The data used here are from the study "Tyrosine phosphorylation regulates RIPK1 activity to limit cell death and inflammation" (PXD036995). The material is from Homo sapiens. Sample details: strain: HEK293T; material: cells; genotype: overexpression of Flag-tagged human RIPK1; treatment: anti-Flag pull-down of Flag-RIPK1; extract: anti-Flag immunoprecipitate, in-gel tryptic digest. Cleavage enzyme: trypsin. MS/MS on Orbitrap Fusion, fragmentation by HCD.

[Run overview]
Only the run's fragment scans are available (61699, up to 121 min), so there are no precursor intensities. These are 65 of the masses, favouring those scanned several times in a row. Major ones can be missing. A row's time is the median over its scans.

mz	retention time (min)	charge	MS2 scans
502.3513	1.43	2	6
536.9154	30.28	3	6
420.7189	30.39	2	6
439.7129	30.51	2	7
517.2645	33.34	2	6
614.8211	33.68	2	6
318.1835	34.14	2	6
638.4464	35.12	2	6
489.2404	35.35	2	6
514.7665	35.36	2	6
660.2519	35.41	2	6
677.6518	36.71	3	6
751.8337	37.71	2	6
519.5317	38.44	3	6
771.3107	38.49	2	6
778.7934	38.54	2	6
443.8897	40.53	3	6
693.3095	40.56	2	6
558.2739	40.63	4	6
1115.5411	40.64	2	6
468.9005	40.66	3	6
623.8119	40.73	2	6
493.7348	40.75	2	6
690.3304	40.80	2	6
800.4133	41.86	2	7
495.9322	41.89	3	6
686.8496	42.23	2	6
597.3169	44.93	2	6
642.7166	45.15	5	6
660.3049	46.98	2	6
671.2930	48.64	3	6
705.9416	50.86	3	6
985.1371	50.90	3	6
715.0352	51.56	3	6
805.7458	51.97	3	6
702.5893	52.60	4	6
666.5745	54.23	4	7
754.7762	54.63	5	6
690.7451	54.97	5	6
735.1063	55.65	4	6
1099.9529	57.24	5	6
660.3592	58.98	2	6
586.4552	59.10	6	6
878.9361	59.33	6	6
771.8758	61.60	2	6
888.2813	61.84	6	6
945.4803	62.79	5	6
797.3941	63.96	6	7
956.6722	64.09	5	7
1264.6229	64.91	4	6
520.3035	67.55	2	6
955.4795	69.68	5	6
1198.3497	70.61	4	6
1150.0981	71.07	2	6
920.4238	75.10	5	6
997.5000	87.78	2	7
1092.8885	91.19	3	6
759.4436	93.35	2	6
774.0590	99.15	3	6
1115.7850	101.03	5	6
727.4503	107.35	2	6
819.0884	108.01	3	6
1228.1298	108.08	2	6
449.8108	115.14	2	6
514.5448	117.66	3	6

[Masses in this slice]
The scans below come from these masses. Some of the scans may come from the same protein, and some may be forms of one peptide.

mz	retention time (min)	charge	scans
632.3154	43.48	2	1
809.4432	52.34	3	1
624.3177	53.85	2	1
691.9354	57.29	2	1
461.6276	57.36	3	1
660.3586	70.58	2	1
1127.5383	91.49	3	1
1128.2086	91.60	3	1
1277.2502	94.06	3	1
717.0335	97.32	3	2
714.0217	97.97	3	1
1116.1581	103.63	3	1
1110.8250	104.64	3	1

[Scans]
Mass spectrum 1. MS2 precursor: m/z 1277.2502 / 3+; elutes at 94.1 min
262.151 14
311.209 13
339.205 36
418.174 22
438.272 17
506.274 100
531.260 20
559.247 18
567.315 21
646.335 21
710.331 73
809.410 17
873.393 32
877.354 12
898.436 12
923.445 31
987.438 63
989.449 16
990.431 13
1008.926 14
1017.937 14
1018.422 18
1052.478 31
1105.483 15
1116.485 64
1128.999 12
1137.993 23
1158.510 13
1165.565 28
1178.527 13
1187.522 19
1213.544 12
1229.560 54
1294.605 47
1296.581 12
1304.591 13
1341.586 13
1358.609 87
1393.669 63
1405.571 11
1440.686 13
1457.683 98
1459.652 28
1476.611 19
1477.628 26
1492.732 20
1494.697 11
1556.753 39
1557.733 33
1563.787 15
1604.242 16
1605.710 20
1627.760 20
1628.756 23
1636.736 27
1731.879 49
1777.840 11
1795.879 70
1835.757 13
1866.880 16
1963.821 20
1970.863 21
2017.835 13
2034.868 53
Proposed sequence: GSDWLGDQDAIHYM[Oxidation]TEQAPAAVVELENYGM[Oxidation]PFSR
How sure: 90%
From: Succinate dehydrogenase [ubiquinone] flavoprotein subunit, mitochondrial (SDHA, P31040)
Ions assigned: 262.151 y2 | 339.205 PAAV internal | 438.272 PAAVV internal | 506.274 y4 | 531.260 a5 | 559.247 b5 | 567.315 PAAVVE internal | 646.335 y6-CH4SO | 710.331 y6 | 873.393 y7 | 898.436 y16²⁺ | 923.445 y8-CH4SO | 987.438 y8 | 1008.926 b18-H2O²⁺ | 1017.937 b18²⁺ | 1052.478 y9-CH4SO | 1116.485 y9 | 1128.999 b21-NH3²⁺ | 1158.510 b11 | 1165.565 y10-CH4SO | 1178.527 b22-NH3²⁺ | 1229.560 y10 | 1294.605 y11-CH4SO | 1341.586 y11-NH3 | 1358.609 y11 | 1457.683 y12 | 1556.753 y13 | 1563.787 y14-CH4SO | 1627.760 y14 | 1628.756 y14+i | 1731.879 y16-CH4SO | 1777.840 y16-H2O | 1795.879 y16 | 1835.757 b16 | 1866.880 y17 | 1963.821 b17 | 1970.863 b18-CH4SO | 2017.835 b18-NH3 | 2034.868 b18

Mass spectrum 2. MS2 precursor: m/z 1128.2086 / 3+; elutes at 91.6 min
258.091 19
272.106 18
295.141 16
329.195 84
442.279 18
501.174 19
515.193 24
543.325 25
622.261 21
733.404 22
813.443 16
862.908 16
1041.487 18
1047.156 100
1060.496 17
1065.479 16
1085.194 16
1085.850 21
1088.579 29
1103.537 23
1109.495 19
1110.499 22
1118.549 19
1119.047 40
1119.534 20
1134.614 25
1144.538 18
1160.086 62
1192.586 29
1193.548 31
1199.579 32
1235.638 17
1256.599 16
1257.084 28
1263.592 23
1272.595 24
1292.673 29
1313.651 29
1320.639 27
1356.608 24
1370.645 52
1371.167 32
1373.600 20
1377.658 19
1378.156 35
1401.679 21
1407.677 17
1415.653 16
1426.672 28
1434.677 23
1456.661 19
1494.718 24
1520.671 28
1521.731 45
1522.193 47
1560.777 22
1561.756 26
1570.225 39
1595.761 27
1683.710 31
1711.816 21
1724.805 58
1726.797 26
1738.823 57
Proposed sequence: AGLP[Oxidation]C[Carbamidomethyl]QDLEFVQFHPTGIYGAGC[Carbamidomethyl]LITEGC[Carbamidomethyl]R
How sure: 35%
From: Succinate dehydrogenase [ubiquinone] flavoprotein subunit, mitochondrial (SDHA, P31040), if the peptide is right
Ions assigned: 622.261 y5 | 862.908 y16²⁺ | 1060.496 y19-NH3²⁺ | 1065.479 y9 | 1118.549 y20²⁺ | 1119.047 y20²⁺+i | 1193.548 y11 | 1256.599 y22²⁺ | 1356.608 y12 | 1370.645 y24²⁺ | 1434.677 y25²⁺ | 1521.731 b13 | 1724.805 y16 | 1738.823 b15-NH3

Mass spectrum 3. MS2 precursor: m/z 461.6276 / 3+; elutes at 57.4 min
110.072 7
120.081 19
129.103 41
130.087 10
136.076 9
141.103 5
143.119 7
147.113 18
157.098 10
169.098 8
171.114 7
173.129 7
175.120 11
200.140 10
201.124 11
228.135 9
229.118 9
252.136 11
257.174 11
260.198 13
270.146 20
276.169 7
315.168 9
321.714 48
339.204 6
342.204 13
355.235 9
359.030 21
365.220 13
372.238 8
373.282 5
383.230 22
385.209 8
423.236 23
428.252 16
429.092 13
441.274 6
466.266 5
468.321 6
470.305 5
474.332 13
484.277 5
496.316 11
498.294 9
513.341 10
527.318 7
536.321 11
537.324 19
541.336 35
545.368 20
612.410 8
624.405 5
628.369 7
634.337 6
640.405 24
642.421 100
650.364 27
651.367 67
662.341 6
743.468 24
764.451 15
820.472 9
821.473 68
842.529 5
Proposed sequence: AKDLIVTPATILK
How sure: 99%
From: Branched-chain-amino-acid aminotransferase, cytosolic (BCAT1, P54687)
Ions assigned: 129.103 y1-H2O | 130.087 y1-NH3 | 141.103 PA-CO internal | 147.113 y1 | 169.098 PA internal | 173.129 VT-CO internal | 200.140 b2 | 201.124 VT internal | 229.118 DL internal | 252.136 TPA-H2O internal | 260.198 y2 | 270.146 TPA internal | 315.168 b3 | 321.714 y6²⁺ | 342.204 DLI internal | 372.238 y7²⁺ | 373.282 y3 | 383.230 PATI internal | 428.252 b4 | 441.274 DLIV internal | 474.332 y4 | 496.316 PATIL internal | 513.341 a5 | 541.336 b5 | 545.368 y5 | 612.410 a6 | 624.405 y6-H2O | 640.405 b6 | 642.421 y6 | 743.468 y7 | 821.473 b8-NH3
Probably mixed in: VGINIFTR/2 at m/z 460.27, with 157.098 b2 | 175.120 y1 | 276.169 y2 | 423.236 y3 | 536.321 y4 | 650.364 y5 | 820.472 y7

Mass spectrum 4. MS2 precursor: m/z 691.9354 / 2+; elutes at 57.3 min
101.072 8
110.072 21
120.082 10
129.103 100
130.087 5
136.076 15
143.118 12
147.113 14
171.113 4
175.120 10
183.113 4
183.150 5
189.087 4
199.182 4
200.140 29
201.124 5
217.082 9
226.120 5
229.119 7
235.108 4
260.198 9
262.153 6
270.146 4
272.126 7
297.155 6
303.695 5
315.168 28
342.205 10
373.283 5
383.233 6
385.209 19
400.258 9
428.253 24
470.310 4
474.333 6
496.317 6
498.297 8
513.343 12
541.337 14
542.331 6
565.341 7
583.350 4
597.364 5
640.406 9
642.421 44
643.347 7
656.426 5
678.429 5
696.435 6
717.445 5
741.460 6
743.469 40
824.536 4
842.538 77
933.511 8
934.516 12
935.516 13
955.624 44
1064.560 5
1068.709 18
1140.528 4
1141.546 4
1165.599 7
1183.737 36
Same neutral mass as scan 3, at another charge and at about the same time. The peaks in common include scan 3's b5, b6, y1, y2, y3, y4, y6 and y7.
Proposed sequence: AKDLIVTPATILK
How sure: 99%
From: Branched-chain-amino-acid aminotransferase, cytosolic (BCAT1, P54687)
Ions assigned: 129.103 y1-H2O | 130.087 y1-NH3 | 147.113 y1 | 183.113 b2-NH3 | 200.140 b2 | 201.124 VT internal | 229.119 DL internal | 260.198 y2 | 270.146 TPA internal | 297.155 b3-H2O | 315.168 b3 | 342.205 DLI internal | 373.283 y3 | 383.233 PATI internal | 400.258 a4 | 428.253 b4 | 474.333 y4 | 496.317 PATIL internal | 513.343 a5 | 541.337 b5 | 640.406 b6 | 642.421 y6 | 656.426 y12²⁺ | 741.460 b7 | 743.469 y7 | 842.538 y8 | 955.624 y9 | 1068.709 y10 | 1183.737 y11

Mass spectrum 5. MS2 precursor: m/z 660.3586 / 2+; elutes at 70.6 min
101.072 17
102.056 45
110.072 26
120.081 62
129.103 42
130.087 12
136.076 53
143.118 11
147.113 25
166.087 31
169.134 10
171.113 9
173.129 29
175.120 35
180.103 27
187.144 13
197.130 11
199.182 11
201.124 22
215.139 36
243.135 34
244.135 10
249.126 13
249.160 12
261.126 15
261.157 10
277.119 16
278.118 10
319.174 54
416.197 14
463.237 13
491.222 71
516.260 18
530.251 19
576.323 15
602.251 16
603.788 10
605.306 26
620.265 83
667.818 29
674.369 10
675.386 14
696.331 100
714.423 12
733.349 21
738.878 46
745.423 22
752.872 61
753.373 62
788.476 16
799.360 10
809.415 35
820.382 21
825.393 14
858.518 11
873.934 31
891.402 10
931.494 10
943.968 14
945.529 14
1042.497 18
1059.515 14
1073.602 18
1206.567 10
Proposed sequence: VM[Oxidation]DGLLVIAMNK
How sure: 90%
From: Exosome complex component RRP45 (EXOSC9, Q06265)
Ions assigned: 129.103 y1-H2O | 130.087 y1-NH3 | 147.113 y1 | 244.135 y2-NH3 | 261.157 y2 | 463.237 y4 | 576.323 y5 | 675.386 y6 | 788.476 y7 | 1073.602 y10

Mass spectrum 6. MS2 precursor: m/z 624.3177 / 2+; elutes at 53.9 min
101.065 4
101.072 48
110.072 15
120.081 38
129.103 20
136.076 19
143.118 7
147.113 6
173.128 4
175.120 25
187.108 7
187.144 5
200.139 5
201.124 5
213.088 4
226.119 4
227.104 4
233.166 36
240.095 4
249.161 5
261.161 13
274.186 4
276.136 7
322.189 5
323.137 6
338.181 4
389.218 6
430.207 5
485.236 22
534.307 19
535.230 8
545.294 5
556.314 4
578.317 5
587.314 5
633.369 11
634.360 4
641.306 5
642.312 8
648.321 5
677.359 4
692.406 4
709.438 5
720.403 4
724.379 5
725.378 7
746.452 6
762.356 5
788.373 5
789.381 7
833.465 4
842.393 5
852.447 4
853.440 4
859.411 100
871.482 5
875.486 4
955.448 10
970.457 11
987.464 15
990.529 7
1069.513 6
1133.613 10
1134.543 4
Proposed sequence: LFQPNLNMDR
How sure: 99%
From: Branched-chain-amino-acid aminotransferase, cytosolic (BCAT1, P54687)
Ions assigned: 101.072 imm(Q) | 120.081 imm(F) | 175.120 y1 | 226.119 QP internal | 233.166 a2 | 261.161 b2 | 276.136 FQ internal | 389.218 b3 | 430.207 y7²⁺ | 485.236 y8-H2O²⁺ | 535.230 y4 | 648.321 y5 | 762.356 y6 | 842.393 y7-NH3 | 859.411 y7 | 970.457 y8-NH3 | 987.464 y8 | 1134.543 y9

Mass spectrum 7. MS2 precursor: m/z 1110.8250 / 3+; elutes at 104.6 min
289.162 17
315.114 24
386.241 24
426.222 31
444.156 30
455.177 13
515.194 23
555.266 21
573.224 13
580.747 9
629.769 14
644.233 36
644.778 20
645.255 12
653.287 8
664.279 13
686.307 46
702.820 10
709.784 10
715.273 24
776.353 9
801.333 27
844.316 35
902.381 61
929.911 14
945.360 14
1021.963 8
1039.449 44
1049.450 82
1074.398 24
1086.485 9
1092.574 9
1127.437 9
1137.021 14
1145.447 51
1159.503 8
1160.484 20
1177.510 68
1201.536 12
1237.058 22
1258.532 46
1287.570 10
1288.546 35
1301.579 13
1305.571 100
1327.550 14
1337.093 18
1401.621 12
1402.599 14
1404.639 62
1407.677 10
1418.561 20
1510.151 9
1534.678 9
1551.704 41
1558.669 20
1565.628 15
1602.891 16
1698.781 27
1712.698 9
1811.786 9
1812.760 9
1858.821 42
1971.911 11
Proposed sequence: LTPGC[Carbamidomethyl]EAEAETEAIC[Carbamidomethyl]FFVQQFTDMEHNR
How sure: 99%
From: Fatty acid synthase (FASN, P49327)
Ions assigned: 289.162 y2 | 315.114 PGC[Carbamidomethyl] internal | 426.222 y3 | 444.156 PGC[Carbamidomethyl]E internal | 455.177 C[Carbamidomethyl]FF internal | 515.194 PGC[Carbamidomethyl]EA internal | 555.266 y4 | 580.747 y9-NH3²⁺ | 644.233 PGC[Carbamidomethyl]EAE internal | 644.778 y10-NH3²⁺ | 653.287 y10²⁺ | 686.307 y5 | 702.820 y11²⁺ | 776.353 y12²⁺ | 801.333 y6 | 902.381 y7 | 929.911 y14²⁺ | 1021.963 y16²⁺ | 1039.449 y26³⁺ | 1049.450 y8 | 1086.485 y17²⁺ | 1137.021 y18²⁺ | 1159.503 b11 | 1160.484 y9-NH3 | 1177.510 y9 | 1201.536 y19²⁺ | 1237.058 y20²⁺ | 1287.570 y10-H2O | 1288.546 b12 | 1301.579 y21²⁺ | 1305.571 y10 | 1337.093 y22²⁺ | 1401.621 y23²⁺ | 1404.639 y11 | 1510.151 y25²⁺ | 1534.678 y12-NH3 | 1551.704 y12 | 1558.669 y26²⁺ | 1698.781 y13 | 1858.821 y14 | 1971.911 y15

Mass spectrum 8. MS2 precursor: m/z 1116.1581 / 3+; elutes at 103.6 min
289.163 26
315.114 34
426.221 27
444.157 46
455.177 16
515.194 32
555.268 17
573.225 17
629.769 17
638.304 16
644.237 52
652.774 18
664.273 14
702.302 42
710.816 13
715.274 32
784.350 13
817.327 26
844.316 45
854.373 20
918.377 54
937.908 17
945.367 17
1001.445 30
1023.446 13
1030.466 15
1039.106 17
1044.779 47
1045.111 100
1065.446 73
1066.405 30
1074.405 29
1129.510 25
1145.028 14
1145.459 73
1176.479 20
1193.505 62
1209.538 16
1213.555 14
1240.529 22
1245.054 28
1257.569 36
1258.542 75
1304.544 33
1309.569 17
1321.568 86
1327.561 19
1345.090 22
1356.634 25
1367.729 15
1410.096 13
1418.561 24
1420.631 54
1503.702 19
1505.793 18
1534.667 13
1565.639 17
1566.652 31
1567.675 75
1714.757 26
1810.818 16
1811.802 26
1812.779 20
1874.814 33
Relative to scan 7, this peptide measures about 16.00 Da heavier. Shared peaks include that scan's y2, y3 and y4. Moved by the same mass: scan 7's y5 to 702.302, y6 to 817.327, y7 to 918.377, y8 to 1065.446, y9 to 1193.505.
Proposed sequence: LTPGC[Carbamidomethyl]EAEAETEAIC[Carbamidomethyl]FFVQQFTDM[Oxidation]EHNR
How sure: 99%
From: Fatty acid synthase (FASN, P49327)
Ions assigned: 289.163 y2 | 315.114 PGC[Carbamidomethyl] internal | 426.221 y3 | 444.157 PGC[Carbamidomethyl]E internal | 455.177 C[Carbamidomethyl]FF internal | 515.194 PGC[Carbamidomethyl]EA internal | 555.268 y4 | 638.304 y5-CH4SO | 644.237 PGC[Carbamidomethyl]EAE internal | 652.774 y10-NH3²⁺ | 702.302 y5 | 710.816 y11²⁺ | 784.350 y12²⁺ | 817.327 y6 | 854.373 y7-CH4SO | 918.377 y7 | 937.908 y14²⁺ | 1001.445 y8-CH4SO | 1044.779 y26³⁺ | 1045.111 y26³⁺+i | 1065.446 y8 | 1129.510 y9-CH4SO | 1145.028 y18²⁺ | 1176.479 y9-NH3 | 1193.505 y9 | 1209.538 y19²⁺ | 1245.054 y20²⁺ | 1257.569 y10-CH4SO | 1304.544 y10-NH3 | 1309.569 y21²⁺ | 1321.568 y10 | 1345.090 y22²⁺ | 1356.634 y11-CH4SO | 1420.631 y11 | 1503.702 y12-CH4SO | 1534.667 y26-CH4SO²⁺ | 1566.652 y26²⁺ | 1567.675 y12 | 1714.757 y13 | 1874.814 y14

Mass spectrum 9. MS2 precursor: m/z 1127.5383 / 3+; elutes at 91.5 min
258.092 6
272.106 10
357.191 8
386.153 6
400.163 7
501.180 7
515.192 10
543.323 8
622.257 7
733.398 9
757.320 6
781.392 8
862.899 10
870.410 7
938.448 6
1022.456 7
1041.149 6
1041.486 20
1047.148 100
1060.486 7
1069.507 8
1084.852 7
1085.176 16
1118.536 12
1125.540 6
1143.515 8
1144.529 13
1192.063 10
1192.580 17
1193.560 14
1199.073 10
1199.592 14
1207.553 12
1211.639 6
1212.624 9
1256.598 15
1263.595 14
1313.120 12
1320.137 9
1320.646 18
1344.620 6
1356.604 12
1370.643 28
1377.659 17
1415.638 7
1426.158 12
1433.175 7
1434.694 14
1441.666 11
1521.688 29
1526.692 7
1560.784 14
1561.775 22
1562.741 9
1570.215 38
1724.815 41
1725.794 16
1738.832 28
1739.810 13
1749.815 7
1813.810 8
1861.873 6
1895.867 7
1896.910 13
Proposed sequence: unidentified

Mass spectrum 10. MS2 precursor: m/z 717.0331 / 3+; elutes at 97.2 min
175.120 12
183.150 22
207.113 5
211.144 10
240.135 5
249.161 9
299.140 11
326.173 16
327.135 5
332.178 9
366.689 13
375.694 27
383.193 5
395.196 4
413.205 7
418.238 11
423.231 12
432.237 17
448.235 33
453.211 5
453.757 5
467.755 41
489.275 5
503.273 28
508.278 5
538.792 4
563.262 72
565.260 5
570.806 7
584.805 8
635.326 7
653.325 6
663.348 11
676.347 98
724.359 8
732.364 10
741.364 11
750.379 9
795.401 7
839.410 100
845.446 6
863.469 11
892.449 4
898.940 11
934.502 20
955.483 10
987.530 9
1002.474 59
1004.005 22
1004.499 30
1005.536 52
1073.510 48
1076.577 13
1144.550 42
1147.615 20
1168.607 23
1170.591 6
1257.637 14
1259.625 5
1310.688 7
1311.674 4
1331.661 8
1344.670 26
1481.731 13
Proposed sequence: AAPLDSIHSLAAYYIDC[Carbamidomethyl]IR
How sure: 99%
From: Fatty acid synthase (FASN, P49327)
Ions assigned: 175.120 y1 | 183.150 PL-CO internal | 211.144 PL internal | 240.135 b3 | 299.140 YY-CO internal | 326.173 PLD internal | 327.135 YY internal | 413.205 PLDS internal | 448.235 y3 | 453.211 DSIH internal | 503.273 b10²⁺ | 538.792 b11²⁺ | 563.262 y4 | 663.348 PLDSIH internal | 676.347 y5 | 732.364 y12-H2O²⁺ | 741.364 y12²⁺ | 839.410 y6 | 892.449 b9 | 898.940 y15²⁺ | 955.483 y16²⁺ | 987.530 b10-H2O | 1002.474 y7 | 1004.005 y17²⁺ | 1004.499 y17²⁺+i | 1005.536 b10 | 1073.510 y8 | 1076.577 b11 | 1144.550 y9 | 1147.615 b12 | 1257.637 y10 | 1310.688 b13 | 1344.670 y11 | 1481.731 y12

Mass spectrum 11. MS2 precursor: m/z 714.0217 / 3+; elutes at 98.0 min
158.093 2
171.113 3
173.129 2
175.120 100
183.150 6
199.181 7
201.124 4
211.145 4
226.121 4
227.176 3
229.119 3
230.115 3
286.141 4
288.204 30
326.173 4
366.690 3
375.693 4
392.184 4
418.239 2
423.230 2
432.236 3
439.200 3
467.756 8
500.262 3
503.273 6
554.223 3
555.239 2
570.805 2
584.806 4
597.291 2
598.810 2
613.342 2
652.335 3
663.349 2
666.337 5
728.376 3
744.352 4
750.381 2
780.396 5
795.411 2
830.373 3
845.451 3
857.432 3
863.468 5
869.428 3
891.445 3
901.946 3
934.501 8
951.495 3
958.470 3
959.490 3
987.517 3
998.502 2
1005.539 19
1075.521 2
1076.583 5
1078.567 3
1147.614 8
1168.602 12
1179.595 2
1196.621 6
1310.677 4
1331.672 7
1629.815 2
Proposed sequence: AAPLDSIHSLAAYYIDC[Trioxidation]IR
How sure: 40%
From: Fatty acid synthase (FASN, P49327), if the peptide is right
Ions assigned: 158.093 y1-NH3 | 173.129 SI-CO internal | 175.120 y1 | 183.150 PL-CO internal | 201.124 SI internal | 211.145 PL internal | 229.119 LD internal | 288.204 y2 | 326.173 PLD internal | 392.184 YID internal | 439.200 y3 | 503.273 b10²⁺ | 554.223 y4 | 663.349 PLDSIH internal | 728.376 b14-H2O²⁺ | 830.373 y6 | 1005.539 b10 | 1076.583 b11 | 1147.614 b12 | 1310.677 b13

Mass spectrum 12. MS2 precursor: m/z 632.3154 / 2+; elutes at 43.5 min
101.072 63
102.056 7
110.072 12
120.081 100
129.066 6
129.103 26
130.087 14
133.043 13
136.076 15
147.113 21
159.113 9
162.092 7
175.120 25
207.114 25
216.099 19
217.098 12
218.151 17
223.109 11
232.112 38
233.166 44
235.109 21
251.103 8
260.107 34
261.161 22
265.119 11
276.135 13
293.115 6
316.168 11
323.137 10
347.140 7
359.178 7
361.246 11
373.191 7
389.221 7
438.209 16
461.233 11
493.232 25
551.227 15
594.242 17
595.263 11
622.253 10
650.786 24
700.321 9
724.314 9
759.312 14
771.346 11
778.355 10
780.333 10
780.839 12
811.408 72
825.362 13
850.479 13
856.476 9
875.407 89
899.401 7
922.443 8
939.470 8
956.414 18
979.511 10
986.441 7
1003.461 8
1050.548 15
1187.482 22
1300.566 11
Relative to scan 6, the neutral mass is about 16.00 Da heavier. Recurring here: that scan's b2, b3 and y1. Moved by the same mass, divided by the ion's charge: scan 6's y4 to 551.227, y6 to 778.355, y7 to 875.407, y7²⁺ to 438.209, y8 to 1003.461.
Proposed sequence: LFQPNLNM[Oxidation]DR
How sure: 99%
From: Branched-chain-amino-acid aminotransferase, cytosolic (BCAT1, P54687)
Ions assigned: 101.072 imm(Q) | 120.081 imm(F) | 175.120 y1 | 233.166 a2 | 261.161 b2 | 373.191 FQP internal | 389.221 b3 | 438.209 y7²⁺ | 493.232 y8-H2O²⁺ | 551.227 y4 | 778.355 y6 | 811.408 y7-CH4SO | 875.407 y7 | 939.470 y8-CH4SO | 986.441 y8-NH3 | 1003.461 y8
Probably mixed in: FSVC[Carbamidomethyl]VLGDQQHC[Carbamidomethyl]DEAK/3 at m/z 631.62, with 147.113 y1 | 218.151 y2 | 235.109 b2 | 622.253 y5 | 759.312 y6 | 1187.482 y10 | 1300.566 y11

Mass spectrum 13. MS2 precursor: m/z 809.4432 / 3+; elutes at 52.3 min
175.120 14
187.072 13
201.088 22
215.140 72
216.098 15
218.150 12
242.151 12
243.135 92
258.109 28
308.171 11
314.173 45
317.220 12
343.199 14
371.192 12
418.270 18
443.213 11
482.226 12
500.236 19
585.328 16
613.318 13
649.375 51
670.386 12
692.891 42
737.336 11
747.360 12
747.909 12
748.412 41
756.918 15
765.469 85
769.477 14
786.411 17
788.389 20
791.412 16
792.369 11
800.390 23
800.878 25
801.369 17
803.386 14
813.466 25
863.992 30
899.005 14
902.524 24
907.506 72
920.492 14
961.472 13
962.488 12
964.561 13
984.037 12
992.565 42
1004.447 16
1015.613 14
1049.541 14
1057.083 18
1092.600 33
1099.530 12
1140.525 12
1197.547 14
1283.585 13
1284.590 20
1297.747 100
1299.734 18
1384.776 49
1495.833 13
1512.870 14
Proposed sequence: LEAEGLSTLQSPGQLHPHLTVAK
How sure: 99%
From: Leukocyte receptor cluster member 9 (LENG9, Q96B70)
Ions assigned: 187.072 EG internal | 201.088 EA internal | 215.140 a2 | 216.098 QS internal | 218.150 y2 | 242.151 LQ internal | 243.135 b2 | 258.109 AEG internal | 314.173 b3 | 317.220 y3 | 343.199 TLQ internal | 371.192 AEGL internal | 418.270 y4 | 443.213 b4 | 482.226 b5-H2O | 500.236 b5 | 585.328 a6 | 613.318 b6 | 649.375 y12²⁺ | 692.891 y13²⁺ | 747.909 y14-H2O²⁺ | 748.412 y14-NH3²⁺ | 756.918 y14²⁺ | 765.469 y7 | 813.466 y15²⁺ | 863.992 y16²⁺ | 902.524 y8 | 907.506 y17²⁺ | 984.037 y19-NH3²⁺ | 992.565 y19²⁺ | 1015.613 y9 | 1057.083 y20²⁺ | 1092.600 y21²⁺ | 1297.747 y12 | 1384.776 y13

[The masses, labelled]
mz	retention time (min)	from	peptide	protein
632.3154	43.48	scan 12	LFQPNLNM[Oxidation]DR	BCAT1
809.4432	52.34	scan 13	LEAEGLSTLQSPGQLHPHLTVAK	LENG9
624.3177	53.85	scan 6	LFQPNLNMDR	BCAT1
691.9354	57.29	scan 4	AKDLIVTPATILK	BCAT1
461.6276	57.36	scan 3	AKDLIVTPATILK	BCAT1
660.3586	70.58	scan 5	VM[Oxidation]DGLLVIAMNK	EXOSC9
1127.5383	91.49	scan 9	not assigned	-
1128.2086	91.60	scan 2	AGLP[Oxidation]C[Carbamidomethyl]QDLEFVQFHPTGIYGAGC[Carbamidomethyl]LITEGC[Carbamidomethyl]R (only a guess)	SDHA, if the peptide is right
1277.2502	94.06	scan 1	GSDWLGDQDAIHYM[Oxidation]TEQAPAAVVELENYGM[Oxidation]PFSR	SDHA
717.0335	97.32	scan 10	AAPLDSIHSLAAYYIDC[Carbamidomethyl]IR	FASN
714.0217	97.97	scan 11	AAPLDSIHSLAAYYIDC[Trioxidation]IR (only a guess)	FASN, if the peptide is right
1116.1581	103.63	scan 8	LTPGC[Carbamidomethyl]EAEAETEAIC[Carbamidomethyl]FFVQQFTDM[Oxidation]EHNR	FASN
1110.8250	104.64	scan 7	LTPGC[Carbamidomethyl]EAEAETEAIC[Carbamidomethyl]FFVQQFTDMEHNR	FASN

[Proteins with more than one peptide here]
- Scans 3, 4, 6 and 12: 2 peptides of Branched-chain-amino-acid aminotransferase, cytosolic (BCAT1, P54687). These scans cover residues 27-39 and 110-119 of its 386 residues.
- Scans 7, 8 and 10: 2 peptides of Fatty acid synthase (FASN, P49327). These scans cover residues 2276-2294 and 2355-2382 of its 2511 residues. Scan 11 may belong here too.